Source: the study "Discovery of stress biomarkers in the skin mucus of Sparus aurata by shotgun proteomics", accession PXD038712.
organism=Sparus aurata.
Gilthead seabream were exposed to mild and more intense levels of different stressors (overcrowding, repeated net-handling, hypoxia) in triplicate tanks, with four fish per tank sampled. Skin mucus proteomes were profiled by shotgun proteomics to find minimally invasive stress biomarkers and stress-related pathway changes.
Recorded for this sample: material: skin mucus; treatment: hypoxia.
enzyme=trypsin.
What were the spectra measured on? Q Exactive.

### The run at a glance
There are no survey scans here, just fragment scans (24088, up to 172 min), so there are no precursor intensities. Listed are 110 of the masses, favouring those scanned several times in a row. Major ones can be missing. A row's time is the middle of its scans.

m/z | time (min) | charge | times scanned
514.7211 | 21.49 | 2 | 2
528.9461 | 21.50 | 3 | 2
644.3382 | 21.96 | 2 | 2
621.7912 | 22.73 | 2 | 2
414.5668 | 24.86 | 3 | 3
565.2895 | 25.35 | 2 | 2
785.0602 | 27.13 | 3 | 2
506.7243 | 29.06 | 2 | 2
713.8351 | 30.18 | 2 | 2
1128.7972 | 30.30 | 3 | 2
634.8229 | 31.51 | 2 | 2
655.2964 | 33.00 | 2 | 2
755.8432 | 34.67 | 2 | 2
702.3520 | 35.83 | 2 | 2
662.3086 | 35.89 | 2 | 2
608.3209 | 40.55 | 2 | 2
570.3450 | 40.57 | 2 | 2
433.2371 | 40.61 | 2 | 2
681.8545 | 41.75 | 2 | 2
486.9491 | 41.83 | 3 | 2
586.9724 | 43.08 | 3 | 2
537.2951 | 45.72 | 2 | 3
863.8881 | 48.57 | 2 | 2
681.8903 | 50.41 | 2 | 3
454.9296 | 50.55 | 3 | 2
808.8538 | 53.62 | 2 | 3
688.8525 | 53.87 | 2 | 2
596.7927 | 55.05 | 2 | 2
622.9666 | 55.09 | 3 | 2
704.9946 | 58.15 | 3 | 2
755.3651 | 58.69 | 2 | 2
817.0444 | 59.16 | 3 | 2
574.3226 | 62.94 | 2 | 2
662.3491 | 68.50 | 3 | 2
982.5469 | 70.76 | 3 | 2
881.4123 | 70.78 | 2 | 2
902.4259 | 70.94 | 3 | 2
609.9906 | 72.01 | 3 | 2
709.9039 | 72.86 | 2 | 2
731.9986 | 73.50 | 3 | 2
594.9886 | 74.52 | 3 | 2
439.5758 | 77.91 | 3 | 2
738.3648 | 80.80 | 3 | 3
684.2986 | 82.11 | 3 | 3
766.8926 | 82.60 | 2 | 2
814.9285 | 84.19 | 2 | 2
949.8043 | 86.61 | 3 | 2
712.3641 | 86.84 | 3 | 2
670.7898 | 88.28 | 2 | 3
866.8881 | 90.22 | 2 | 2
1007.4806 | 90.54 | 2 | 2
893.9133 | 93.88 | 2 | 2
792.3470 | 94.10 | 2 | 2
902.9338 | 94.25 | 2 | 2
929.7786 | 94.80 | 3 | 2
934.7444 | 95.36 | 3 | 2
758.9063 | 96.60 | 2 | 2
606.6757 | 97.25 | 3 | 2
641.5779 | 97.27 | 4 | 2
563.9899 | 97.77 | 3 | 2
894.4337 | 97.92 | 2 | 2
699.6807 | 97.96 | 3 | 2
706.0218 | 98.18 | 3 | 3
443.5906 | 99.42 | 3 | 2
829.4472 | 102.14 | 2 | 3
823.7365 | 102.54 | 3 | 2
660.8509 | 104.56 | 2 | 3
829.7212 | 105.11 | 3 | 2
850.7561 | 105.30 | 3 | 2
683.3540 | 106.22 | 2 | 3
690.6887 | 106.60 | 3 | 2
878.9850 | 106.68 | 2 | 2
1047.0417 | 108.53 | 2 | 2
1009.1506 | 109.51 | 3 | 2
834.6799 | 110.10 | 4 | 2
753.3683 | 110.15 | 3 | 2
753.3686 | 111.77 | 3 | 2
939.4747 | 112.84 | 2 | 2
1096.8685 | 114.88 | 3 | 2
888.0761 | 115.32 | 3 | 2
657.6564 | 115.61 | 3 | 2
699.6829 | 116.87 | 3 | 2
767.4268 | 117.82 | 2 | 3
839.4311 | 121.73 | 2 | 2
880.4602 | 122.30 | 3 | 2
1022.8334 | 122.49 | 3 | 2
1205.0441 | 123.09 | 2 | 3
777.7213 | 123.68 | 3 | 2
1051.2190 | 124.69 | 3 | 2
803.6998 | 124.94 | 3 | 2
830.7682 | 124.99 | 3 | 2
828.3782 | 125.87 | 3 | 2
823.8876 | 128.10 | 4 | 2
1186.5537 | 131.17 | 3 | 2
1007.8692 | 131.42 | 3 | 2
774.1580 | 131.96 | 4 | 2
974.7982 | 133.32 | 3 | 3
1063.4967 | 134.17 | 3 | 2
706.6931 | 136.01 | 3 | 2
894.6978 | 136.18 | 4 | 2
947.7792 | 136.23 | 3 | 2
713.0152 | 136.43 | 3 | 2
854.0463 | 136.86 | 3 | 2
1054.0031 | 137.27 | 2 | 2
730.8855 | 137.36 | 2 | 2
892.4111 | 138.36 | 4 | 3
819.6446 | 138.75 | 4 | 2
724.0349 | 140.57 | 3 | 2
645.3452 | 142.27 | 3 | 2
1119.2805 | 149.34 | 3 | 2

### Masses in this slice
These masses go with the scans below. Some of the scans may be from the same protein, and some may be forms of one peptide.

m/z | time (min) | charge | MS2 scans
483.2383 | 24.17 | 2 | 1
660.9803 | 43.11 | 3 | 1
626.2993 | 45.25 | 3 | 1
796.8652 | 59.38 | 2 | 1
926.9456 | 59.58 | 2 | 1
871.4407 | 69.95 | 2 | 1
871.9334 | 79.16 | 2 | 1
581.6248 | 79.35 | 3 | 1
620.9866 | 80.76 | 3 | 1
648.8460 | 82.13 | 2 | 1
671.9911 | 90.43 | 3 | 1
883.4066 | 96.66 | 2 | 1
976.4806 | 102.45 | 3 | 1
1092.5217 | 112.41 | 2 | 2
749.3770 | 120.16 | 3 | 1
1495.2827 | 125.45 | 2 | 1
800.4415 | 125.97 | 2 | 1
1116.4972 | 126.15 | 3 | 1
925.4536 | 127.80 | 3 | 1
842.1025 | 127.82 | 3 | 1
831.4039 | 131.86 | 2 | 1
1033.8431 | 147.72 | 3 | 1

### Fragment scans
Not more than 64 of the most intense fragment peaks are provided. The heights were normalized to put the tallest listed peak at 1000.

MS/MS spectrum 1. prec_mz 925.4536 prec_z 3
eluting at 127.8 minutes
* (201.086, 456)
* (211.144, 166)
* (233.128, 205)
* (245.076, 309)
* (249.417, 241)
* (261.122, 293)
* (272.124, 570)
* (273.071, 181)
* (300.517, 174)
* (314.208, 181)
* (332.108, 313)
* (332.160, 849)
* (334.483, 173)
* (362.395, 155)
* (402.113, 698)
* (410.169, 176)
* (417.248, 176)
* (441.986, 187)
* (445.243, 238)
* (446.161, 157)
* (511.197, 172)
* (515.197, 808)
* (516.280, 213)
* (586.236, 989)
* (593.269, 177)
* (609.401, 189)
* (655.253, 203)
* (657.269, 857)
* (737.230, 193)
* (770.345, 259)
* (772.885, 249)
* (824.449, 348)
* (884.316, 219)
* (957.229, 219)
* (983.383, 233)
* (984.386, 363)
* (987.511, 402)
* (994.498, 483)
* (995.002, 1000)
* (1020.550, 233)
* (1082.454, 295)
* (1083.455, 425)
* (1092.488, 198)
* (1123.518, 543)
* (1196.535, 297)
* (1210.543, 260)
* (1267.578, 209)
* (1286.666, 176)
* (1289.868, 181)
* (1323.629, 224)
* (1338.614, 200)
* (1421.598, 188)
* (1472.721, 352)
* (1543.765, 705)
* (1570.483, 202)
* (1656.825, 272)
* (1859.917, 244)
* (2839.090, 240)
Likeliest peptide: AAEATDDIPYAIAADDAIYSKFEVSK (confidence 90%)
Explained peaks:
* (201.086, 456) unknown
* (211.144, 166) unknown
* (233.128, 205) unknown
* (245.076, 309) unknown
* (249.417, 241) unknown
* (261.122, 293) unknown
* (272.124, 570) b3+
* (273.071, 181) unknown
* (300.517, 174) unknown
* (314.208, 181) unknown
* (332.108, 313) unknown
* (332.160, 849) unknown
* (334.483, 173) unknown
* (362.395, 155) unknown
* (402.113, 698) unknown
* (410.169, 176) unknown
* (417.248, 176) unknown
* (441.986, 187) unknown
* (445.243, 238) unknown
* (446.161, 157) unknown
* (511.197, 172) unknown
* (515.197, 808) unknown
* (516.280, 213) unknown
* (586.236, 989) unknown
* (593.269, 177) unknown
* (609.401, 189) unknown
* (655.253, 203) unknown
* (657.269, 857) unknown
* (737.230, 193) unknown
* (770.345, 259) unknown
* (772.885, 249) unknown
* (824.449, 348) y7+
* (884.316, 219) unknown
* (957.229, 219) unknown
* (983.383, 233) unknown
* (984.386, 363) unknown
* (987.511, 402) y8+
* (994.498, 483) y18++
* (995.002, 1000) y18++ M+1
* (1020.550, 233) unknown
* (1082.454, 295) unknown
* (1083.455, 425) unknown
* (1092.488, 198) unknown
* (1123.518, 543) unknown
* (1196.535, 297) unknown
* (1210.543, 260) unknown
* (1267.578, 209) unknown
* (1286.666, 176) y11+
* (1289.868, 181) unknown
* (1323.629, 224) unknown
* (1338.614, 200) unknown
* (1421.598, 188) unknown
* (1472.721, 352) y13+
* (1543.765, 705) y14+
* (1570.483, 202) unknown
* (1656.825, 272) y15+
* (1859.917, 244) unknown
* (2839.090, 240) unknown

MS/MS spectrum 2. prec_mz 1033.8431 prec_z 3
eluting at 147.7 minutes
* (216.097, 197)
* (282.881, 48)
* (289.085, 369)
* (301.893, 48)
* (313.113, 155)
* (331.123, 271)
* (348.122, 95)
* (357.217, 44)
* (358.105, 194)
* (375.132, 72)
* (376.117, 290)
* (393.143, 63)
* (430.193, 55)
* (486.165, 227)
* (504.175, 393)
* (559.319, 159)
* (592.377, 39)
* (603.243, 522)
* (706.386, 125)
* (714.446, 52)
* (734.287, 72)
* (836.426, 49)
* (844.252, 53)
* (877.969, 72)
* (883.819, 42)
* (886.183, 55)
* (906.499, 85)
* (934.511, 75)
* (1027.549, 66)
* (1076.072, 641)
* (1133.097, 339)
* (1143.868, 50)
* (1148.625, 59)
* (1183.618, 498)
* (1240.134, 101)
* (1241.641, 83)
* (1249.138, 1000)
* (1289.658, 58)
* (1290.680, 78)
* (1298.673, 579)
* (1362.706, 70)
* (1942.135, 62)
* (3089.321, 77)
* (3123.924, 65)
Likeliest peptide: [+42.0106]-MDSQVMTNPGEISSLYRELSLFPSLSR (confidence 99%)
Explained peaks:
* (216.097, 197) internal SQ
* (282.881, 48) unknown
* (289.085, 369) b2+
* (301.893, 48) unknown
* (313.113, 155) internal DSQ-H2O
* (331.123, 271) internal DSQ
* (348.122, 95) a3+
* (357.217, 44) unknown
* (358.105, 194) b3-H2O+
* (375.132, 72) unknown
* (376.117, 290) b3+
* (393.143, 63) unknown
* (430.193, 55) internal DSQV
* (486.165, 227) b4-H2O+
* (504.175, 393) b4+
* (559.319, 159) y5+
* (592.377, 39) unknown
* (603.243, 522) b5+
* (706.386, 125) y6+
* (714.446, 52) unknown
* (734.287, 72) b6+
* (836.426, 49) unknown
* (844.252, 53) unknown
* (877.969, 72) y15++
* (883.819, 42) unknown
* (886.183, 55) unknown
* (906.499, 85) y8+
* (934.511, 75) y16++
* (1027.549, 66) y18++
* (1076.072, 641) y19++
* (1133.097, 339) y20++
* (1143.868, 50) unknown
* (1148.625, 59) y10+
* (1183.618, 498) y21++
* (1240.134, 101) y22-H2O++
* (1241.641, 83) unknown
* (1249.138, 1000) y22++
* (1289.658, 58) y23-H2O++
* (1290.680, 78) unknown
* (1298.673, 579) y23++
* (1362.706, 70) y24++
* (1942.135, 62) unknown
* (3089.321, 77) unknown
* (3123.924, 65) unknown

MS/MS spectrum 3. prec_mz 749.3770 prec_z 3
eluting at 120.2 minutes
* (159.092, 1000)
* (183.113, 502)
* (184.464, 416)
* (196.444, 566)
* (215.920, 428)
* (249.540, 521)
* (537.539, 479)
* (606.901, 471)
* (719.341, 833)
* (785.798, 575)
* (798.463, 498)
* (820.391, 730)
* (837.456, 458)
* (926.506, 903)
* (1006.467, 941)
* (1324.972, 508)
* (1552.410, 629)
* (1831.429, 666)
Likeliest peptide: VNSNLETAVQLAWTAGSNNTR (confidence 60%)
Explained peaks:
* (159.092, 1000) imm W
* (183.113, 502) unknown
* (184.464, 416) unknown
* (196.444, 566) unknown
* (215.920, 428) unknown
* (249.540, 521) unknown
* (537.539, 479) unknown
* (606.901, 471) unknown
* (719.341, 833) y7+
* (785.798, 575) unknown
* (798.463, 498) unknown
* (820.391, 730) y8+
* (837.456, 458) unknown
* (926.506, 903) unknown
* (1006.467, 941) y9+
* (1324.972, 508) unknown
* (1552.410, 629) unknown
* (1831.429, 666) unknown

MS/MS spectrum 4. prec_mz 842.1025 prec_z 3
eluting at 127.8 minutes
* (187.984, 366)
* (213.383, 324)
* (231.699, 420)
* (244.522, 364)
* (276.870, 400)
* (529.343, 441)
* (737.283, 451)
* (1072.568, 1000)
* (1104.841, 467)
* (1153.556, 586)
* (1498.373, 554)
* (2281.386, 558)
Likeliest peptide: ILNTHMDSLQWIDQNSVLLQR (confidence 60%)
Explained peaks:
* (187.984, 366) unknown
* (213.383, 324) unknown
* (231.699, 420) unknown
* (244.522, 364) unknown
* (276.870, 400) unknown
* (529.343, 441) y4+
* (737.283, 451) unknown
* (1072.568, 1000) y9+
* (1104.841, 467) unknown
* (1153.556, 586) b10+
* (1498.373, 554) unknown
* (2281.386, 558) unknown

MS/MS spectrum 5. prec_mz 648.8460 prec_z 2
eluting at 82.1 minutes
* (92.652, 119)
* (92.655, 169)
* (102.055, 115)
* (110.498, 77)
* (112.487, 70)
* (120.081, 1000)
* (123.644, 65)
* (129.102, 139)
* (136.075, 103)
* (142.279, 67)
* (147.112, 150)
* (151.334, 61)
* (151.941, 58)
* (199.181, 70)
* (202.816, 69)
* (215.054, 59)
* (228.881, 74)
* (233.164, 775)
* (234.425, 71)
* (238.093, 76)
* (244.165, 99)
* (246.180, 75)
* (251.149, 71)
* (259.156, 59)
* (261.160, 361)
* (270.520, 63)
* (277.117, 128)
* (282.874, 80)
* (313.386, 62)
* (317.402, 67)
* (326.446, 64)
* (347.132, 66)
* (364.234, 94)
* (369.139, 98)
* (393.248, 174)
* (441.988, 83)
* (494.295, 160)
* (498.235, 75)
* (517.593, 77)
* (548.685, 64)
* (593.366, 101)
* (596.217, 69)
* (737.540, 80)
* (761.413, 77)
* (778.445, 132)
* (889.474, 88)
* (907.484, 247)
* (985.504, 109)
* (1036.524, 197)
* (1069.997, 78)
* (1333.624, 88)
Likeliest peptide: LFEEQGVTFVK (confidence 99%)
Explained peaks:
* (92.652, 119) unknown
* (92.655, 169) unknown
* (102.055, 115) imm E
* (110.498, 77) unknown
* (112.487, 70) unknown
* (120.081, 1000) imm F
* (123.644, 65) unknown
* (129.102, 139) y1-H2O+
* (136.075, 103) unknown
* (142.279, 67) unknown
* (147.112, 150) y1+
* (151.334, 61) unknown
* (151.941, 58) unknown
* (199.181, 70) unknown
* (202.816, 69) unknown
* (215.054, 59) unknown
* (228.881, 74) unknown
* (233.164, 775) a2+
* (234.425, 71) unknown
* (238.093, 76) unknown
* (244.165, 99) unknown
* (246.180, 75) y2+
* (251.149, 71) unknown
* (259.156, 59) unknown
* (261.160, 361) b2+
* (270.520, 63) unknown
* (277.117, 128) internal FE
* (282.874, 80) unknown
* (313.386, 62) unknown
* (317.402, 67) unknown
* (326.446, 64) unknown
* (347.132, 66) unknown
* (364.234, 94) unknown
* (369.139, 98) unknown
* (393.248, 174) y3+
* (441.988, 83) unknown
* (494.295, 160) y4+
* (498.235, 75) unknown
* (517.593, 77) unknown
* (548.685, 64) unknown
* (593.366, 101) y5+
* (596.217, 69) unknown
* (737.540, 80) unknown
* (761.413, 77) y7-NH3+
* (778.445, 132) y7+
* (889.474, 88) y8-H2O+
* (907.484, 247) y8+
* (985.504, 109) unknown
* (1036.524, 197) y9+
* (1069.997, 78) unknown
* (1333.624, 88) unknown

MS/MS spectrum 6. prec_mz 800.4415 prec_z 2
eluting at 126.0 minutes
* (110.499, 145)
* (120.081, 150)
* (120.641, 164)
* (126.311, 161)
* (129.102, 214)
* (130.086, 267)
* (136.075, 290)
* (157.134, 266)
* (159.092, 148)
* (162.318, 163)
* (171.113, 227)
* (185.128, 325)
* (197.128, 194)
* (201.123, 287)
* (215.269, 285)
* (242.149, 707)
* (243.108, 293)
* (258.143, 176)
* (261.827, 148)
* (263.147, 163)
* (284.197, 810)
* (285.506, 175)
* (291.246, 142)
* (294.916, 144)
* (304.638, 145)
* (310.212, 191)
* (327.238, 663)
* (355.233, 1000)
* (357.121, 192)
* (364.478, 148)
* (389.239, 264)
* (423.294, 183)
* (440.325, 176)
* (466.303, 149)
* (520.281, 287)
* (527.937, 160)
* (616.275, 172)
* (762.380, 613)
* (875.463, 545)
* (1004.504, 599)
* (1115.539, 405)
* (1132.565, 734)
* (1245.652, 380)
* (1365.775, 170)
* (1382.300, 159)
Likeliest peptide: LGLAIQEINQMIEK (confidence 99%)
Explained peaks:
* (110.499, 145) unknown
* (120.081, 150) unknown
* (120.641, 164) unknown
* (126.311, 161) unknown
* (129.102, 214) y1-H2O+
* (130.086, 267) y1-NH3+
* (136.075, 290) unknown
* (157.134, 266) internal LA-CO
* (159.092, 148) unknown
* (162.318, 163) unknown
* (171.113, 227) b2+
* (185.128, 325) internal LA
* (197.128, 194) unknown
* (201.123, 287) unknown
* (215.269, 285) unknown
* (242.149, 707) internal IQ
* (243.108, 293) internal NQ
* (258.143, 176) y2-H2O+
* (261.827, 148) unknown
* (263.147, 163) unknown
* (284.197, 810) b3+
* (285.506, 175) unknown
* (291.246, 142) unknown
* (294.916, 144) unknown
* (304.638, 145) unknown
* (310.212, 191) unknown
* (327.238, 663) a4+
* (355.233, 1000) b4+
* (357.121, 192) unknown
* (364.478, 148) unknown
* (389.239, 264) y3+
* (423.294, 183) unknown
* (440.325, 176) unknown
* (466.303, 149) unknown
* (520.281, 287) y4+
* (527.937, 160) unknown
* (616.275, 172) unknown
* (762.380, 613) y6+
* (875.463, 545) y7+
* (1004.504, 599) y8+
* (1115.539, 405) y9-NH3+
* (1132.565, 734) y9+
* (1245.652, 380) y10+
* (1365.775, 170) unknown
* (1382.300, 159) unknown

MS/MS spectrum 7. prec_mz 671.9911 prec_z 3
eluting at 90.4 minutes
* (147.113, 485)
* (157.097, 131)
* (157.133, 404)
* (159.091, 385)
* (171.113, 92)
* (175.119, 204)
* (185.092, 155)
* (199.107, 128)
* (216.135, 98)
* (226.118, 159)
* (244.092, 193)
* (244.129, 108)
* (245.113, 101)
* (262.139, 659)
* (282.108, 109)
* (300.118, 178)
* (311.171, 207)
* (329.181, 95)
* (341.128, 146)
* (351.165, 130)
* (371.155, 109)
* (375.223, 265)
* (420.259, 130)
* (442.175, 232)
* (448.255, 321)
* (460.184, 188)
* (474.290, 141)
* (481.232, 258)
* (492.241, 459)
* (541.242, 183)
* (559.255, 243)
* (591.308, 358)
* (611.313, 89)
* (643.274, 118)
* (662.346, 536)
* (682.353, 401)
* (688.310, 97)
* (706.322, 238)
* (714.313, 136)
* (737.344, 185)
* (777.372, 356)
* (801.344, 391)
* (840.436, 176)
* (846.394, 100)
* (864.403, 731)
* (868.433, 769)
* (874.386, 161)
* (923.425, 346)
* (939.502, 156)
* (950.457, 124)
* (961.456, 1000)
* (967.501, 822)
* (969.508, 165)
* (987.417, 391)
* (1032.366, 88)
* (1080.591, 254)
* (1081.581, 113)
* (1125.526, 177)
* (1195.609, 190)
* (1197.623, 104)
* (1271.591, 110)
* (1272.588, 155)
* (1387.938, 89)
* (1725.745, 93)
Likeliest peptide: AIPTC[+57.0215]TVFYPSDAVSTER (confidence 90%)
Explained peaks:
* (147.113, 485) unknown
* (157.097, 131) unknown
* (157.133, 404) a2+
* (159.091, 385) unknown
* (171.113, 92) unknown
* (175.119, 204) y1+
* (185.092, 155) unknown
* (199.107, 128) unknown
* (216.135, 98) unknown
* (226.118, 159) unknown
* (244.092, 193) unknown
* (244.129, 108) unknown
* (245.113, 101) unknown
* (262.139, 659) unknown
* (282.108, 109) internal PSD-H2O
* (300.118, 178) internal PSD
* (311.171, 207) unknown
* (329.181, 95) unknown
* (341.128, 146) unknown
* (351.165, 130) unknown
* (371.155, 109) internal PSDA
* (375.223, 265) unknown
* (420.259, 130) unknown
* (442.175, 232) unknown
* (448.255, 321) unknown
* (460.184, 188) internal PTC[+57.0215]T
* (474.290, 141) unknown
* (481.232, 258) y9++
* (492.241, 459) y4+
* (541.242, 183) unknown
* (559.255, 243) internal PTC[+57.0215]TV
* (591.308, 358) y5+
* (611.313, 89) unknown
* (643.274, 118) unknown
* (662.346, 536) y6+
* (682.353, 401) unknown
* (688.310, 97) unknown
* (706.322, 238) internal PTC[+57.0215]TVF
* (714.313, 136) unknown
* (737.344, 185) unknown
* (777.372, 356) y7+
* (801.344, 391) unknown
* (840.436, 176) unknown
* (846.394, 100) y8-H2O+
* (864.403, 731) y8+
* (868.433, 769) unknown
* (874.386, 161) unknown
* (923.425, 346) unknown
* (939.502, 156) unknown
* (950.457, 124) unknown
* (961.456, 1000) y9+
* (967.501, 822) unknown
* (969.508, 165) unknown
* (987.417, 391) unknown
* (1032.366, 88) unknown
* (1080.591, 254) unknown
* (1081.581, 113) unknown
* (1125.526, 177) unknown
* (1195.609, 190) unknown
* (1197.623, 104) unknown
* (1271.591, 110) y11+
* (1272.588, 155) y11+ M+1
* (1387.938, 89) unknown
* (1725.745, 93) unknown

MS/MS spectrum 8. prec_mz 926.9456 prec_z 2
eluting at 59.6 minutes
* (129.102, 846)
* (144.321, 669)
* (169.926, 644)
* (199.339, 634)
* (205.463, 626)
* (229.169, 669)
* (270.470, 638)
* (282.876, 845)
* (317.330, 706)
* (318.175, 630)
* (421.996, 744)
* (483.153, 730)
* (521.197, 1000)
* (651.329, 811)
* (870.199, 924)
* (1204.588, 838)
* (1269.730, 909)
Likeliest peptide: unassigned

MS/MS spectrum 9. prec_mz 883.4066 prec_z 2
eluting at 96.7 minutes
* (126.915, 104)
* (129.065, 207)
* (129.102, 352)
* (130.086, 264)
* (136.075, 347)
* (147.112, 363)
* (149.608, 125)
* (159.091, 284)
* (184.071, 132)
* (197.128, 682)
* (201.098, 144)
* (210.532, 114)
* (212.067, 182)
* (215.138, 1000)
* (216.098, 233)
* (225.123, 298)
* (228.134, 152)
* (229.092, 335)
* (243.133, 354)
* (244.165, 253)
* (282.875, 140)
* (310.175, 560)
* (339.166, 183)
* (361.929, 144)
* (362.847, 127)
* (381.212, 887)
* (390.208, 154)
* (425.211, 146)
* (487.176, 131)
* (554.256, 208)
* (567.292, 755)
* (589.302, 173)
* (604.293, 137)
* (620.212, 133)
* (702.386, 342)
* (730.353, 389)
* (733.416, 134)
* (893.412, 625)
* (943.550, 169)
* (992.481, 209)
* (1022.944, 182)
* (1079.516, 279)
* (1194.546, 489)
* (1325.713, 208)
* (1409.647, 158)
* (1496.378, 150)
Likeliest peptide: EINNTDSVYYWAYK (confidence 99%)
Explained peaks:
* (126.915, 104) unknown
* (129.065, 207) unknown
* (129.102, 352) y1-H2O+
* (130.086, 264) y1-NH3+
* (136.075, 347) imm Y
* (147.112, 363) y1+
* (149.608, 125) unknown
* (159.091, 284) imm W
* (184.071, 132) unknown
* (197.128, 682) unknown
* (201.098, 144) internal NN-CO
* (210.532, 114) unknown
* (212.067, 182) unknown
* (215.138, 1000) a2+
* (216.098, 233) internal NT
* (225.123, 298) b2-H2O+
* (228.134, 152) internal IN
* (229.092, 335) internal NN
* (243.133, 354) b2+
* (244.165, 253) unknown
* (282.875, 140) unknown
* (310.175, 560) y2+
* (339.166, 183) b3-H2O+
* (361.929, 144) unknown
* (362.847, 127) unknown
* (381.212, 887) y3+
* (390.208, 154) unknown
* (425.211, 146) unknown
* (487.176, 131) unknown
* (554.256, 208) b5-H2O+
* (567.292, 755) y4+
* (589.302, 173) unknown
* (604.293, 137) unknown
* (620.212, 133) unknown
* (702.386, 342) unknown
* (730.353, 389) y5+
* (733.416, 134) unknown
* (893.412, 625) y6+
* (943.550, 169) unknown
* (992.481, 209) y7+
* (1022.944, 182) unknown
* (1079.516, 279) y8+
* (1194.546, 489) y9+
* (1325.713, 208) unknown
* (1409.647, 158) unknown
* (1496.378, 150) unknown

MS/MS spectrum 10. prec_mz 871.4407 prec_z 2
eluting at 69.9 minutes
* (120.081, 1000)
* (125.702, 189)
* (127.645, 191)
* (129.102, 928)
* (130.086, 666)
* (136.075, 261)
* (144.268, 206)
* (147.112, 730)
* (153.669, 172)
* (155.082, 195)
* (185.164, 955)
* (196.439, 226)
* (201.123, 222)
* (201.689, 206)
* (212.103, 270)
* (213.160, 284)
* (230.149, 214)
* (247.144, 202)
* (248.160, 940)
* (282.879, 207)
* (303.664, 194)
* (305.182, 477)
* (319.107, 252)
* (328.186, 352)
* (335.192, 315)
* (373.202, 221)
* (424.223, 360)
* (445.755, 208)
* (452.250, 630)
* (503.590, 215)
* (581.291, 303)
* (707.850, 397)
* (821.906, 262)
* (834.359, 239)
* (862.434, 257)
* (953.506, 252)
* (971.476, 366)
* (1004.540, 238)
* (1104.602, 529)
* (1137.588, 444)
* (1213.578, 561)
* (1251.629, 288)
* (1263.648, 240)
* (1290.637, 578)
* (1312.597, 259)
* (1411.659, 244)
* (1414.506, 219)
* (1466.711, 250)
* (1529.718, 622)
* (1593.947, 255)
Likeliest peptide: VIDYNGERTLEGFTK (confidence 99%)
Explained peaks:
* (120.081, 1000) imm F
* (125.702, 189) unknown
* (127.645, 191) unknown
* (129.102, 928) y1-H2O+
* (130.086, 666) y1-NH3+
* (136.075, 261) imm Y
* (144.268, 206) unknown
* (147.112, 730) y1+
* (153.669, 172) unknown
* (155.082, 195) unknown
* (185.164, 955) a2+
* (196.439, 226) unknown
* (201.123, 222) unknown
* (201.689, 206) unknown
* (212.103, 270) unknown
* (213.160, 284) b2+
* (230.149, 214) y2-H2O+
* (247.144, 202) unknown
* (248.160, 940) y2+
* (282.879, 207) unknown
* (303.664, 194) unknown
* (305.182, 477) unknown
* (319.107, 252) unknown
* (328.186, 352) b3+
* (335.192, 315) unknown
* (373.202, 221) unknown
* (424.223, 360) unknown
* (445.755, 208) unknown
* (452.250, 630) y4+
* (503.590, 215) unknown
* (581.291, 303) y5+
* (707.850, 397) y12++
* (821.906, 262) y14++
* (834.359, 239) unknown
* (862.434, 257) precursor-H2O++
* (953.506, 252) unknown
* (971.476, 366) unknown
* (1004.540, 238) unknown
* (1104.602, 529) unknown
* (1137.588, 444) y10+
* (1213.578, 561) unknown
* (1251.629, 288) y11+
* (1263.648, 240) unknown
* (1290.637, 578) b11+
* (1312.597, 259) unknown
* (1411.659, 244) unknown
* (1414.506, 219) unknown
* (1466.711, 250) unknown
* (1529.718, 622) y13+
* (1593.947, 255) unknown

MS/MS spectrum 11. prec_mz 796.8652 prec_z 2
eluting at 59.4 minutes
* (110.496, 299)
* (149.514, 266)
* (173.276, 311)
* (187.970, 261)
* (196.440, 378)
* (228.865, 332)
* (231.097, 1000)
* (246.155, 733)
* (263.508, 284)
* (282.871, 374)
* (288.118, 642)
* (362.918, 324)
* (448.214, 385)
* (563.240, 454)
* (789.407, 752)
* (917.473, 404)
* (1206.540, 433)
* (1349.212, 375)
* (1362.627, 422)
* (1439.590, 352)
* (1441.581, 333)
Likeliest peptide: TEGVC[+57.0215]EQLIDSDAR (confidence 99%)
Explained peaks:
* (110.496, 299) unknown
* (149.514, 266) unknown
* (173.276, 311) unknown
* (187.970, 261) unknown
* (196.440, 378) unknown
* (228.865, 332) unknown
* (231.097, 1000) b2+
* (246.155, 733) y2+
* (263.508, 284) unknown
* (282.871, 374) unknown
* (288.118, 642) b3+
* (362.918, 324) unknown
* (448.214, 385) y4+
* (563.240, 454) y5+
* (789.407, 752) y7+
* (917.473, 404) y8+
* (1206.540, 433) y10+
* (1349.212, 375) unknown
* (1362.627, 422) y12+
* (1439.590, 352) unknown
* (1441.581, 333) unknown

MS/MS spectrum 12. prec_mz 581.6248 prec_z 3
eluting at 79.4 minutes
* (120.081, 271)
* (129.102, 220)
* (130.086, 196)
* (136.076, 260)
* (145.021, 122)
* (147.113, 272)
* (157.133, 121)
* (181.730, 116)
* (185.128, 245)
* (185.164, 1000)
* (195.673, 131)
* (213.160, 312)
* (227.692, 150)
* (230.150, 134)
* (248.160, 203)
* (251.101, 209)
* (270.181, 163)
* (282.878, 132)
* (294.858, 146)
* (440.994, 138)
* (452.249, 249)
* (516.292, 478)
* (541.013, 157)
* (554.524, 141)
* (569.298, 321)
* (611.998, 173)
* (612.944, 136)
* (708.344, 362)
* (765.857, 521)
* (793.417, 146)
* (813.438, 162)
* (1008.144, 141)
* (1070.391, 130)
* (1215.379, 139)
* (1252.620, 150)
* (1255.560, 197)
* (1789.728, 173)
Compared with scan 10, the neutral mass is about 0.99 Da heavier. Shared peaks include scan 10's b2+, y1+, y2+ and y4+. Moved by the same mass, divided by the ion's charge: that scan's y11+ to 1252.620, y12++ to 708.344.
Likeliest peptide: VIDYN[+0.9840]GERTLEGFTK (confidence 98%)
Explained peaks:
* (120.081, 271) imm F
* (129.102, 220) y1-H2O+
* (130.086, 196) y1-NH3+
* (136.076, 260) imm Y
* (145.021, 122) unknown
* (147.113, 272) y1+
* (157.133, 121) unknown
* (181.730, 116) unknown
* (185.128, 245) unknown
* (185.164, 1000) a2+
* (195.673, 131) unknown
* (213.160, 312) b2+
* (227.692, 150) unknown
* (230.150, 134) y2-H2O+
* (248.160, 203) y2+
* (251.101, 209) unknown
* (270.181, 163) unknown
* (282.878, 132) unknown
* (294.858, 146) unknown
* (440.994, 138) unknown
* (452.249, 249) y4+
* (516.292, 478) unknown
* (541.013, 157) unknown
* (554.524, 141) unknown
* (569.298, 321) y10++
* (611.998, 173) unknown
* (612.944, 136) unknown
* (708.344, 362) y12++
* (765.857, 521) y13++
* (793.417, 146) unknown
* (813.438, 162) unknown
* (1008.144, 141) unknown
* (1070.391, 130) unknown
* (1215.379, 139) unknown
* (1252.620, 150) y11+
* (1255.560, 197) unknown
* (1789.728, 173) unknown

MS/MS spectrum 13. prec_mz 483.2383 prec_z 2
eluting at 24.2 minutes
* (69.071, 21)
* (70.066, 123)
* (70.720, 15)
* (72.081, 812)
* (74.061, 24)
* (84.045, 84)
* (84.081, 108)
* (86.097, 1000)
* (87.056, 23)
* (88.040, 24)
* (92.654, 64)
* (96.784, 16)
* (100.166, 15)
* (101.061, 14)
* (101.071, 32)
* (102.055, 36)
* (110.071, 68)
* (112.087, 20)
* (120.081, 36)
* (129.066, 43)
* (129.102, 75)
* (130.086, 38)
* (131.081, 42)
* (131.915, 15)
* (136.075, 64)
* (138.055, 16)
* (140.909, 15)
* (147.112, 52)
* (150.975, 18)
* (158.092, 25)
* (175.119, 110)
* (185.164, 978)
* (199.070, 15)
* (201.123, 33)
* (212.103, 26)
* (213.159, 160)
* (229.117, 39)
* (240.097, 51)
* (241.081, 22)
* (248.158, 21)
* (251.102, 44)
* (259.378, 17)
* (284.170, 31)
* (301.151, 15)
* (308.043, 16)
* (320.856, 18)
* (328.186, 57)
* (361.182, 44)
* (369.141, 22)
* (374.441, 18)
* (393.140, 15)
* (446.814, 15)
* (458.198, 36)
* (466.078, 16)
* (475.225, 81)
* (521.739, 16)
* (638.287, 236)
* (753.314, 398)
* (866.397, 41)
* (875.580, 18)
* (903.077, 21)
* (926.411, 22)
Against scan 10, the neutral mass is about 776.40 Da lighter. Recurring here: that scan's b2+ and b3+. Shifted by that mass: scan 10's y10+ to 361.182 (y3+ here), y11+ to 475.225 (y4+ here), y13+ to 753.314 (y6+ here).
Likeliest peptide: VIDYNGER (confidence 99%)
Explained peaks:
* (69.071, 21) unknown
* (70.066, 123) unknown
* (70.720, 15) unknown
* (72.081, 812) imm V
* (74.061, 24) unknown
* (84.045, 84) imm E-H2O
* (84.081, 108) unknown
* (86.097, 1000) imm L/I
* (87.056, 23) imm N
* (88.040, 24) imm D
* (92.654, 64) unknown
* (96.784, 16) unknown
* (100.166, 15) unknown
* (101.061, 14) unknown
* (101.071, 32) unknown
* (102.055, 36) imm E
* (110.071, 68) unknown
* (112.087, 20) imm R-NH3
* (120.081, 36) unknown
* (129.066, 43) unknown
* (129.102, 75) unknown
* (130.086, 38) unknown
* (131.081, 42) unknown
* (131.915, 15) unknown
* (136.075, 64) imm Y
* (138.055, 16) unknown
* (140.909, 15) unknown
* (147.112, 52) unknown
* (150.975, 18) unknown
* (158.092, 25) y1-NH3+
* (175.119, 110) y1+
* (185.164, 978) a2+
* (199.070, 15) unknown
* (201.123, 33) internal ID-CO
* (212.103, 26) unknown
* (213.159, 160) b2+
* (229.117, 39) internal ID
* (240.097, 51) unknown
* (241.081, 22) unknown
* (248.158, 21) unknown
* (251.102, 44) unknown
* (259.378, 17) unknown
* (284.170, 31) unknown
* (301.151, 15) unknown
* (308.043, 16) unknown
* (320.856, 18) unknown
* (328.186, 57) b3+
* (361.182, 44) y3+
* (369.141, 22) unknown
* (374.441, 18) unknown
* (393.140, 15) internal DYN
* (446.814, 15) unknown
* (458.198, 36) y4-NH3+
* (466.078, 16) unknown
* (475.225, 81) y4+
* (521.739, 16) unknown
* (638.287, 236) y5+
* (753.314, 398) y6+
* (866.397, 41) y7+
* (875.580, 18) unknown
* (903.077, 21) unknown
* (926.411, 22) unknown

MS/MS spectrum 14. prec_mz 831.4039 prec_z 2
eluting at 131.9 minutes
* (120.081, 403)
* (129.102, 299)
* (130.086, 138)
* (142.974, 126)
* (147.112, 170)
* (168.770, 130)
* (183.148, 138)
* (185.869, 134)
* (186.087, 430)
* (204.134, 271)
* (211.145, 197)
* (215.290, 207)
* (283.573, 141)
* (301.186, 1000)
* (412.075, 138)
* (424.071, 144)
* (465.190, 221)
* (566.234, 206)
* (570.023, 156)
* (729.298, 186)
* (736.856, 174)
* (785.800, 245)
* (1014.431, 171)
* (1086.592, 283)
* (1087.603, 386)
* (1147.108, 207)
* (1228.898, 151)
Likeliest peptide: C[+39.9949]LAHTYLGDFSLPGK (confidence 70%)
Explained peaks:
* (120.081, 403) imm F
* (129.102, 299) y1-H2O+
* (130.086, 138) y1-NH3+
* (142.974, 126) unknown
* (147.112, 170) y1+
* (168.770, 130) unknown
* (183.148, 138) internal LP-CO
* (185.869, 134) unknown
* (186.087, 430) unknown
* (204.134, 271) y2+
* (211.145, 197) internal LP
* (215.290, 207) unknown
* (283.573, 141) unknown
* (301.186, 1000) y3+
* (412.075, 138) unknown
* (424.071, 144) unknown
* (465.190, 221) b4+
* (566.234, 206) b5+
* (570.023, 156) unknown
* (729.298, 186) b6+
* (736.856, 174) unknown
* (785.800, 245) unknown
* (1014.431, 171) b9+
* (1086.592, 283) unknown
* (1087.603, 386) unknown
* (1147.108, 207) unknown
* (1228.898, 151) unknown

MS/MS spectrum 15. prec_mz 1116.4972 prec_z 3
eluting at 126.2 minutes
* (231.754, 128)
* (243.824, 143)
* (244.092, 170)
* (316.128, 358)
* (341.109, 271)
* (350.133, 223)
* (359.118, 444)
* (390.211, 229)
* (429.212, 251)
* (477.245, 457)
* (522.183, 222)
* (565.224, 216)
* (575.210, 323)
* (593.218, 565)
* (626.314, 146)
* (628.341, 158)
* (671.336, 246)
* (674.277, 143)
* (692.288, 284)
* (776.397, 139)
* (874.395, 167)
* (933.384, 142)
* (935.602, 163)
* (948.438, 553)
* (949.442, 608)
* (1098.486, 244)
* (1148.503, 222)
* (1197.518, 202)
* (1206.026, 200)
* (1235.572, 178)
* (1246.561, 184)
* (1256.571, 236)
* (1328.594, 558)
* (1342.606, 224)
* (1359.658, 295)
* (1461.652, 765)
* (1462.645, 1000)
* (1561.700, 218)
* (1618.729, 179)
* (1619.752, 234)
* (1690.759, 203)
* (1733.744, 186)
Likeliest peptide: N[+0.9840]GADYAVFVNTGQEFDGSDSGARPDEAVSWGK (confidence 90%)
Explained peaks:
* (231.754, 128) unknown
* (243.824, 143) unknown
* (244.092, 170) b3+
* (316.128, 358) unknown
* (341.109, 271) b4-H2O+
* (350.133, 223) internal ADY
* (359.118, 444) b4+
* (390.211, 229) y3+
* (429.212, 251) unknown
* (477.245, 457) y4+
* (522.183, 222) b5+
* (565.224, 216) a6+
* (575.210, 323) b6-H2O+
* (593.218, 565) b6+
* (626.314, 146) unknown
* (628.341, 158) unknown
* (671.336, 246) y13-H2O++
* (674.277, 143) b7-H2O+
* (692.288, 284) b7+
* (776.397, 139) y7+
* (874.395, 167) y8-NH3+
* (933.384, 142) unknown
* (935.602, 163) unknown
* (948.438, 553) unknown
* (949.442, 608) unknown
* (1098.486, 244) unknown
* (1148.503, 222) y22++
* (1197.518, 202) unknown
* (1206.026, 200) unknown
* (1235.572, 178) unknown
* (1246.561, 184) y24-NH3++
* (1256.571, 236) unknown
* (1328.594, 558) y25++
* (1342.606, 224) unknown
* (1359.658, 295) y13+
* (1461.652, 765) unknown
* (1462.645, 1000) unknown
* (1561.700, 218) y15+
* (1618.729, 179) y16+
* (1619.752, 234) unknown
* (1690.759, 203) unknown
* (1733.744, 186) y17+

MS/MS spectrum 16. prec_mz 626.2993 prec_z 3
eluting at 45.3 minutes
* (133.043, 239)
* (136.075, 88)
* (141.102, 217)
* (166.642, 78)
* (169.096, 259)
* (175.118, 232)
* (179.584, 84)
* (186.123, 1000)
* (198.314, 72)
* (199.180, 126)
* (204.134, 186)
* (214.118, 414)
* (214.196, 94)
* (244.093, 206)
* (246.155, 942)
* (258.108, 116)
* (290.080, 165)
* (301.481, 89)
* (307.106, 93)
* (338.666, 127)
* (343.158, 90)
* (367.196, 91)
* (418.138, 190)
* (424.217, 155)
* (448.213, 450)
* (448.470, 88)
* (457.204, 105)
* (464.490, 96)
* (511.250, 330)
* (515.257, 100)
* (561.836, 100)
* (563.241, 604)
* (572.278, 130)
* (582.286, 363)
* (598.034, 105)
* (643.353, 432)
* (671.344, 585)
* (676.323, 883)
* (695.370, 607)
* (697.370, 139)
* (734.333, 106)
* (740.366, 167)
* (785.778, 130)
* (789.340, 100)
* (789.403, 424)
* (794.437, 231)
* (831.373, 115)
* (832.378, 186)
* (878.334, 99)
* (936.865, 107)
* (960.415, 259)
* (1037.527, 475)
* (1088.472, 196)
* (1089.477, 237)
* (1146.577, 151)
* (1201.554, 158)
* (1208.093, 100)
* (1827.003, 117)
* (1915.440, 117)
Relative to scan 11, this peptide measures about 284.16 Da heavier. Shared peaks include that scan's y2+, y4+, y5+ and y7+. Shifted by that mass: scan 11's b2+ to 515.257 (b5+ here), b3+ to 572.278 (b6+ here).
Likeliest peptide: AGRTEGVC[+57.0215]EQLIDSDAR (confidence 99%)
Explained peaks:
* (133.043, 239) imm C(cam)
* (136.075, 88) unknown
* (141.102, 217) unknown
* (166.642, 78) unknown
* (169.096, 259) unknown
* (175.118, 232) y1+
* (179.584, 84) unknown
* (186.123, 1000) unknown
* (198.314, 72) unknown
* (199.180, 126) unknown
* (204.134, 186) unknown
* (214.118, 414) unknown
* (214.196, 94) unknown
* (244.093, 206) unknown
* (246.155, 942) y2+
* (258.108, 116) unknown
* (290.080, 165) unknown
* (301.481, 89) unknown
* (307.106, 93) unknown
* (338.666, 127) y6++
* (343.158, 90) unknown
* (367.196, 91) unknown
* (418.138, 190) internal C[+57.0215]EQ
* (424.217, 155) unknown
* (448.213, 450) y4+
* (448.470, 88) unknown
* (457.204, 105) unknown
* (464.490, 96) unknown
* (511.250, 330) unknown
* (515.257, 100) b5+
* (561.836, 100) unknown
* (563.241, 604) y5+
* (572.278, 130) b6+
* (582.286, 363) unknown
* (598.034, 105) unknown
* (643.353, 432) a7+
* (671.344, 585) b7+
* (676.323, 883) y6+
* (695.370, 607) unknown
* (697.370, 139) unknown
* (734.333, 106) unknown
* (740.366, 167) unknown
* (785.778, 130) unknown
* (789.340, 100) unknown
* (789.403, 424) y7+
* (794.437, 231) unknown
* (831.373, 115) b8+
* (832.378, 186) unknown
* (878.334, 99) unknown
* (936.865, 107) unknown
* (960.415, 259) b9+
* (1037.527, 475) unknown
* (1088.472, 196) b10+
* (1089.477, 237) b10+ M+1
* (1146.577, 151) unknown
* (1201.554, 158) b11+
* (1208.093, 100) unknown
* (1827.003, 117) unknown
* (1915.440, 117) unknown

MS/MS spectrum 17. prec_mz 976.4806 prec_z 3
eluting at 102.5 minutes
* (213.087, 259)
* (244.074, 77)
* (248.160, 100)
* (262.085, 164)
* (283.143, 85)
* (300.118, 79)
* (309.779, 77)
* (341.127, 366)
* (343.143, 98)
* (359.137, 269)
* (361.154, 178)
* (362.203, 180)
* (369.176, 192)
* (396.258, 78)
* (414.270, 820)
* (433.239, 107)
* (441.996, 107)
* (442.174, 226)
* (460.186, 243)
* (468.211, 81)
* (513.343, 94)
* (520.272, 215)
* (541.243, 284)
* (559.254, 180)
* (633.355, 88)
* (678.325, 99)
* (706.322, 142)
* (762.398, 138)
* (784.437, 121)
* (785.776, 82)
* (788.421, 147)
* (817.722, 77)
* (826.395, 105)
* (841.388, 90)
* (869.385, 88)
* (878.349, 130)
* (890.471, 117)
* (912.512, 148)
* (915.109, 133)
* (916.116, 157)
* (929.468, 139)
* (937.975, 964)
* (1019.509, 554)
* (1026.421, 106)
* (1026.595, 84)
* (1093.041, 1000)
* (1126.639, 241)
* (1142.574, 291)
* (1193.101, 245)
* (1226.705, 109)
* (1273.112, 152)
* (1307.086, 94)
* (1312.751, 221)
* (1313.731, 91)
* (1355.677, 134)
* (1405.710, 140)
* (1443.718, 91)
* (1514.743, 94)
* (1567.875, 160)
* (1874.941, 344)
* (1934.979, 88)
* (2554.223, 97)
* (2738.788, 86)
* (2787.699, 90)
Likeliest peptide: AIPTC[+57.0215]TVFYPSDAVSTERAVELSANTK (confidence 90%)
Explained peaks:
* (213.087, 259) unknown
* (244.074, 77) unknown
* (248.160, 100) y2+
* (262.085, 164) unknown
* (283.143, 85) unknown
* (300.118, 79) internal PSD
* (309.779, 77) unknown
* (341.127, 366) internal PTC[+57.0215]-H2O
* (343.143, 98) internal C[+57.0215]TV-H2O
* (359.137, 269) internal PTC[+57.0215]
* (361.154, 178) internal C[+57.0215]TV
* (362.203, 180) y3+
* (369.176, 192) unknown
* (396.258, 78) unknown
* (414.270, 820) unknown
* (433.239, 107) y4+
* (441.996, 107) unknown
* (442.174, 226) unknown
* (460.186, 243) internal PTC[+57.0215]T
* (468.211, 81) unknown
* (513.343, 94) unknown
* (520.272, 215) y5+
* (541.243, 284) unknown
* (559.254, 180) internal PTC[+57.0215]TV
* (633.355, 88) y6+
* (678.325, 99) unknown
* (706.322, 142) internal PTC[+57.0215]TVF
* (762.398, 138) y7+
* (784.437, 121) unknown
* (785.776, 82) unknown
* (788.421, 147) y15++
* (817.722, 77) unknown
* (826.395, 105) unknown
* (841.388, 90) unknown
* (869.385, 88) unknown
* (878.349, 130) unknown
* (890.471, 117) unknown
* (912.512, 148) unknown
* (915.109, 133) y25+++
* (916.116, 157) unknown
* (929.468, 139) y18-NH3++
* (937.975, 964) y18++
* (1019.509, 554) y19++
* (1026.421, 106) unknown
* (1026.595, 84) unknown
* (1093.041, 1000) y20++
* (1126.639, 241) unknown
* (1142.574, 291) y21++
* (1193.101, 245) y22++
* (1226.705, 109) unknown
* (1273.112, 152) y23++
* (1307.086, 94) unknown
* (1312.751, 221) unknown
* (1313.731, 91) unknown
* (1355.677, 134) unknown
* (1405.710, 140) unknown
* (1443.718, 91) unknown
* (1514.743, 94) unknown
* (1567.875, 160) unknown
* (1874.941, 344) y18+
* (1934.979, 88) unknown
* (2554.223, 97) unknown
* (2738.788, 86) unknown
* (2787.699, 90) unknown

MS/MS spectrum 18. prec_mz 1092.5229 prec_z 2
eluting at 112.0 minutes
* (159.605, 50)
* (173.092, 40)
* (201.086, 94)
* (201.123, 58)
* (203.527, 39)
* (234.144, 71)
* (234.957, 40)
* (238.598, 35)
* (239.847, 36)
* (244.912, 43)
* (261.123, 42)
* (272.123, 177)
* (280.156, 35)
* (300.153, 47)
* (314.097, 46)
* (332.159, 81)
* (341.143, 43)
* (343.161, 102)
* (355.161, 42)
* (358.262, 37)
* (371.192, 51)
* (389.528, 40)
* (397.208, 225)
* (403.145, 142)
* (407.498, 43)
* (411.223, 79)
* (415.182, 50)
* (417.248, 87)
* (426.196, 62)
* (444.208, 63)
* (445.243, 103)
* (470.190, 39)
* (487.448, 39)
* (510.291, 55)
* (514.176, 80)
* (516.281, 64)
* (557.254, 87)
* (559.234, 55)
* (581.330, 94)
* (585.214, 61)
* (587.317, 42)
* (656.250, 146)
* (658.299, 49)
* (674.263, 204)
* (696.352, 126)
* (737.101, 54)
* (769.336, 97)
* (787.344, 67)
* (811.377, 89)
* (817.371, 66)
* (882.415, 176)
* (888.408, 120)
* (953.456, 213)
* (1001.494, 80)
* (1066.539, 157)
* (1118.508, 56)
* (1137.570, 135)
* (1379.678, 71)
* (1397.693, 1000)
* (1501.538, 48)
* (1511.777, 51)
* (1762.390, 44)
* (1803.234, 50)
Compared with scan 1, the neutral mass is about 590.31 Da lighter. Recurring here: scan 1's b3+. Moved by the same mass: that scan's y7+ to 234.144 (y2+ here), y8+ to 397.208 (y3+ here), y11+ to 696.352 (y6+ here), y13+ to 882.415 (y8+ here), y14+ to 953.456 (y9+ here).
Likeliest peptide: AAEATDDIPYAIAADDAIYSK (confidence 99%)
Explained peaks:
* (159.605, 50) unknown
* (173.092, 40) internal AT
* (201.086, 94) internal AE
* (201.123, 58) unknown
* (203.527, 39) unknown
* (234.144, 71) y2+
* (234.957, 40) unknown
* (238.598, 35) unknown
* (239.847, 36) unknown
* (244.912, 43) unknown
* (261.123, 42) internal PY
* (272.123, 177) b3+
* (280.156, 35) unknown
* (300.153, 47) internal DAI
* (314.097, 46) unknown
* (332.159, 81) internal PYA
* (341.143, 43) unknown
* (343.161, 102) b4+
* (355.161, 42) unknown
* (358.262, 37) unknown
* (371.192, 51) internal IAAD
* (389.528, 40) unknown
* (397.208, 225) y3+
* (403.145, 142) internal ATDD
* (407.498, 43) unknown
* (411.223, 79) unknown
* (415.182, 50) internal DDAI
* (417.248, 87) unknown
* (426.196, 62) b5-H2O+
* (444.208, 63) b5+
* (445.243, 103) internal IPYA
* (470.190, 39) unknown
* (487.448, 39) unknown
* (510.291, 55) y4+
* (514.176, 80) unknown
* (516.281, 64) internal PYAIA
* (557.254, 87) unknown
* (559.234, 55) b6+
* (581.330, 94) y5+
* (585.214, 61) unknown
* (587.317, 42) internal PYAIAA
* (656.250, 146) b7-H2O+
* (658.299, 49) unknown
* (674.263, 204) b7+
* (696.352, 126) y6+
* (737.101, 54) unknown
* (769.336, 97) b8-H2O+
* (787.344, 67) b8+
* (811.377, 89) y7+
* (817.371, 66) unknown
* (882.415, 176) y8+
* (888.408, 120) unknown
* (953.456, 213) y9+
* (1001.494, 80) unknown
* (1066.539, 157) y10+
* (1118.508, 56) b11+
* (1137.570, 135) y11+
* (1379.678, 71) y13-H2O+
* (1397.693, 1000) y13+
* (1501.538, 48) unknown
* (1511.777, 51) unknown
* (1762.390, 44) unknown
* (1803.234, 50) unknown

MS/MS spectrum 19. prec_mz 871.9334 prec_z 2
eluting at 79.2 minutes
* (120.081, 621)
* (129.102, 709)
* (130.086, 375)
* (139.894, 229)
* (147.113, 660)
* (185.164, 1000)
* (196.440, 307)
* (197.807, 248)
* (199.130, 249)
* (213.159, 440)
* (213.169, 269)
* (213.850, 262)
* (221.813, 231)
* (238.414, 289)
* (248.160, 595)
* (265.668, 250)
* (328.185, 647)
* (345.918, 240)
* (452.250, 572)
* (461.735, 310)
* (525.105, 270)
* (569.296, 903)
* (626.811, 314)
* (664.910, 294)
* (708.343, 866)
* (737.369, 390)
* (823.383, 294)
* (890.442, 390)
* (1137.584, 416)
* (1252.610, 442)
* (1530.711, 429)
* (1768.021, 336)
The same neutral mass as scan 12, in a different charge state and at about the same time. Shared peaks include that scan's b2+, y1+, y2+, y4+, y10++, y11+ and y12++.
Likeliest peptide: VIDYN[+0.9840]GERTLEGFTK (confidence 99%)
Explained peaks:
* (120.081, 621) imm F
* (129.102, 709) y1-H2O+
* (130.086, 375) y1-NH3+
* (139.894, 229) unknown
* (147.113, 660) y1+
* (185.164, 1000) a2+
* (196.440, 307) unknown
* (197.807, 248) unknown
* (199.130, 249) unknown
* (213.159, 440) b2+
* (213.169, 269) unknown
* (213.850, 262) unknown
* (221.813, 231) unknown
* (238.414, 289) unknown
* (248.160, 595) y2+
* (265.668, 250) unknown
* (328.185, 647) b3+
* (345.918, 240) unknown
* (452.250, 572) y4+
* (461.735, 310) unknown
* (525.105, 270) unknown
* (569.296, 903) y10++
* (626.811, 314) y11++
* (664.910, 294) unknown
* (708.343, 866) y12++
* (737.369, 390) unknown
* (823.383, 294) unknown
* (890.442, 390) unknown
* (1137.584, 416) y10+
* (1252.610, 442) y11+
* (1530.711, 429) y13+
* (1768.021, 336) unknown

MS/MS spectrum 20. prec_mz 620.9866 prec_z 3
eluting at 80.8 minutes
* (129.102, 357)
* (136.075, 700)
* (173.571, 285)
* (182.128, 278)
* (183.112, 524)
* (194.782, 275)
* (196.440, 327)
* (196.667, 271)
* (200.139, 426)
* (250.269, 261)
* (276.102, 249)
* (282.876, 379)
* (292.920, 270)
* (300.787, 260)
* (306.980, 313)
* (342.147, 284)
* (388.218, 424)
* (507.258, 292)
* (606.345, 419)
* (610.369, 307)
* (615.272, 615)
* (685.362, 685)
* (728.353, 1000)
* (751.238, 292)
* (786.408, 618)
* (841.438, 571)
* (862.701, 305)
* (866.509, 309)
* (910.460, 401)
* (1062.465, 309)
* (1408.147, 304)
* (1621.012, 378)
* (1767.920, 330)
Likeliest peptide: DERVDLLSFTGSTHVGK (confidence 90%)
Explained peaks:
* (129.102, 357) y1-H2O+
* (136.075, 700) unknown
* (173.571, 285) unknown
* (182.128, 278) unknown
* (183.112, 524) unknown
* (194.782, 275) unknown
* (196.440, 327) unknown
* (196.667, 271) unknown
* (200.139, 426) unknown
* (250.269, 261) unknown
* (276.102, 249) unknown
* (282.876, 379) unknown
* (292.920, 270) unknown
* (300.787, 260) unknown
* (306.980, 313) unknown
* (342.147, 284) unknown
* (388.218, 424) unknown
* (507.258, 292) unknown
* (606.345, 419) unknown
* (610.369, 307) unknown
* (615.272, 615) b5+
* (685.362, 685) y7+
* (728.353, 1000) b6+
* (751.238, 292) unknown
* (786.408, 618) y8+
* (841.438, 571) b7+
* (862.701, 305) unknown
* (866.509, 309) unknown
* (910.460, 401) b8-H2O+
* (1062.465, 309) unknown
* (1408.147, 304) unknown
* (1621.012, 378) unknown
* (1767.920, 330) unknown

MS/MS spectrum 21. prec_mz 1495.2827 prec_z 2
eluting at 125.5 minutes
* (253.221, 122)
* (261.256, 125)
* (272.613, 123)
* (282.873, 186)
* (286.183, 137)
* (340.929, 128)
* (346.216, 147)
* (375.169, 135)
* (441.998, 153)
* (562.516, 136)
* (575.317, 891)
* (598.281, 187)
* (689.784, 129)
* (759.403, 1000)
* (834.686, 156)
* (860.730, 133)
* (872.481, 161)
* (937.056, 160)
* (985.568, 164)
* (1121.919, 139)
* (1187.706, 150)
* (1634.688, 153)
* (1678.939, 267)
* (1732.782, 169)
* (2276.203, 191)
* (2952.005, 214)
Likeliest peptide: TLC[+57.0215]PELPKDDAAPADLSPILLPSPPAYK (confidence 90%)
Explained peaks:
* (253.221, 122) unknown
* (261.256, 125) unknown
* (272.613, 123) unknown
* (282.873, 186) unknown
* (286.183, 137) unknown
* (340.929, 128) unknown
* (346.216, 147) unknown
* (375.169, 135) b3+
* (441.998, 153) unknown
* (562.516, 136) unknown
* (575.317, 891) y5+
* (598.281, 187) internal PKDDAA
* (689.784, 129) unknown
* (759.403, 1000) y7+
* (834.686, 156) unknown
* (860.730, 133) unknown
* (872.481, 161) y8+
* (937.056, 160) unknown
* (985.568, 164) y9+
* (1121.919, 139) unknown
* (1187.706, 150) unknown
* (1634.688, 153) unknown
* (1678.939, 267) y16+
* (1732.782, 169) unknown
* (2276.203, 191) y22+
* (2952.005, 214) unknown

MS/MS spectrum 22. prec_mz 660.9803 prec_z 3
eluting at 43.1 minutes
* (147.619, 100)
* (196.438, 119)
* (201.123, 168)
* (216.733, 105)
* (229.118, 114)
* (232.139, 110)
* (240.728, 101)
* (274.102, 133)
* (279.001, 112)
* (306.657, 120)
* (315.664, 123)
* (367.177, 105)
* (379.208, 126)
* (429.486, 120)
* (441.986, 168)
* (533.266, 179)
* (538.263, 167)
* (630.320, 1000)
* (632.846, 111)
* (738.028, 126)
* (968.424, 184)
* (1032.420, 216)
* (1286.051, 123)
Likeliest peptide: DLAHTPSQSEGLDPGTEAR (confidence 60%)
Explained peaks:
* (147.619, 100) unknown
* (196.438, 119) unknown
* (201.123, 168) a2+
* (216.733, 105) unknown
* (229.118, 114) b2+
* (232.139, 110) unknown
* (240.728, 101) unknown
* (274.102, 133) internal SEG
* (279.001, 112) unknown
* (306.657, 120) y6-H2O++
* (315.664, 123) y6++
* (367.177, 105) unknown
* (379.208, 126) unknown
* (429.486, 120) unknown
* (441.986, 168) unknown
* (533.266, 179) y5+
* (538.263, 167) b5+
* (630.320, 1000) y6+
* (632.846, 111) unknown
* (738.028, 126) unknown
* (968.424, 184) unknown
* (1032.420, 216) unknown
* (1286.051, 123) unknown

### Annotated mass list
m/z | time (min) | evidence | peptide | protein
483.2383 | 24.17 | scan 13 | VIDYNGER | P4HB
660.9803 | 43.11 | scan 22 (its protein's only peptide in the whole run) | DLAHTPSQSEGLDPGTEAR (uncertain) | CCNK, if the peptide is right (rests on one peptide)
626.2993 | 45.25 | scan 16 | AGRTEGVC[+57.0215]EQLIDSDAR | ANXA1
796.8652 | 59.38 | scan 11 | TEGVC[+57.0215]EQLIDSDAR | ANXA1
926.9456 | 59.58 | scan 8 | unassigned | -
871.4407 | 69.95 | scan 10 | VIDYNGERTLEGFTK | P4HB
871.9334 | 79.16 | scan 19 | VIDYN[+0.9840]GERTLEGFTK | P4HB
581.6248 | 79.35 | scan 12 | VIDYN[+0.9840]GERTLEGFTK | P4HB
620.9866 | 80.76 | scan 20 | DERVDLLSFTGSTHVGK | ALDH7A1
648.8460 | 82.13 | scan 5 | LFEEQGVTFVK | GLO1
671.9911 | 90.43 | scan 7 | AIPTC[+57.0215]TVFYPSDAVSTER | TKTL2
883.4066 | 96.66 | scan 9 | EINNTDSVYYWAYK | DHPS
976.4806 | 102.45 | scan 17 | AIPTC[+57.0215]TVFYPSDAVSTERAVELSANTK | TKTL2
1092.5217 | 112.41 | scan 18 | AAEATDDIPYAIAADDAIYSK | P4HB
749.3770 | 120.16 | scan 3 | VNSNLETAVQLAWTAGSNNTR (uncertain) | vdac3, if the peptide is right
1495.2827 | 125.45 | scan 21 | TLC[+57.0215]PELPKDDAAPADLSPILLPSPPAYK | TKTL2
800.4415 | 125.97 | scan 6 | LGLAIQEINQMIEK | DHPS
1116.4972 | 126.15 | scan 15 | N[+0.9840]GADYAVFVNTGQEFDGSDSGARPDEAVSWGK | DHPS
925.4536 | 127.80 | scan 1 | AAEATDDIPYAIAADDAIYSKFEVSK | P4HB
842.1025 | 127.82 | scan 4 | ILNTHMDSLQWIDQNSVLLQR (uncertain) | NUP62, if the peptide is right
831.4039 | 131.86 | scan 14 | C[+39.9949]LAHTYLGDFSLPGK (uncertain) | DHPS, if the peptide is right
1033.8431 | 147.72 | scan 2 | [+42.0106]-MDSQVMTNPGEISSLYRELSLFPSLSR | apeh

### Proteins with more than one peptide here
- Scans 1, 10, 12, 13, 18 and 19: 4 peptides of Protein disulfide-isomerase (P4HB, A0A671TLY7). These scans cover residues 173-198 and 452-466 of its 513 residues.
- Scans 6, 9 and 15: 3 peptides of deoxyhypusine synthase (DHPS, A0A671WRX9). These scans cover residues 55-68, 209-222 and 294-325 of its 388 residues. Scan 14 may belong here too.
- Scans 7, 17 and 21: 3 peptides of Transketolase (TKTL2, A0A671UQV0). These scans cover residues 287-314 and 443-469 of its 626 residues.
- Scans 11 and 16: 2 peptides of Annexin (ANXA1, A0A671W6F6). These scans cover residues 212-228 of its 370 residues.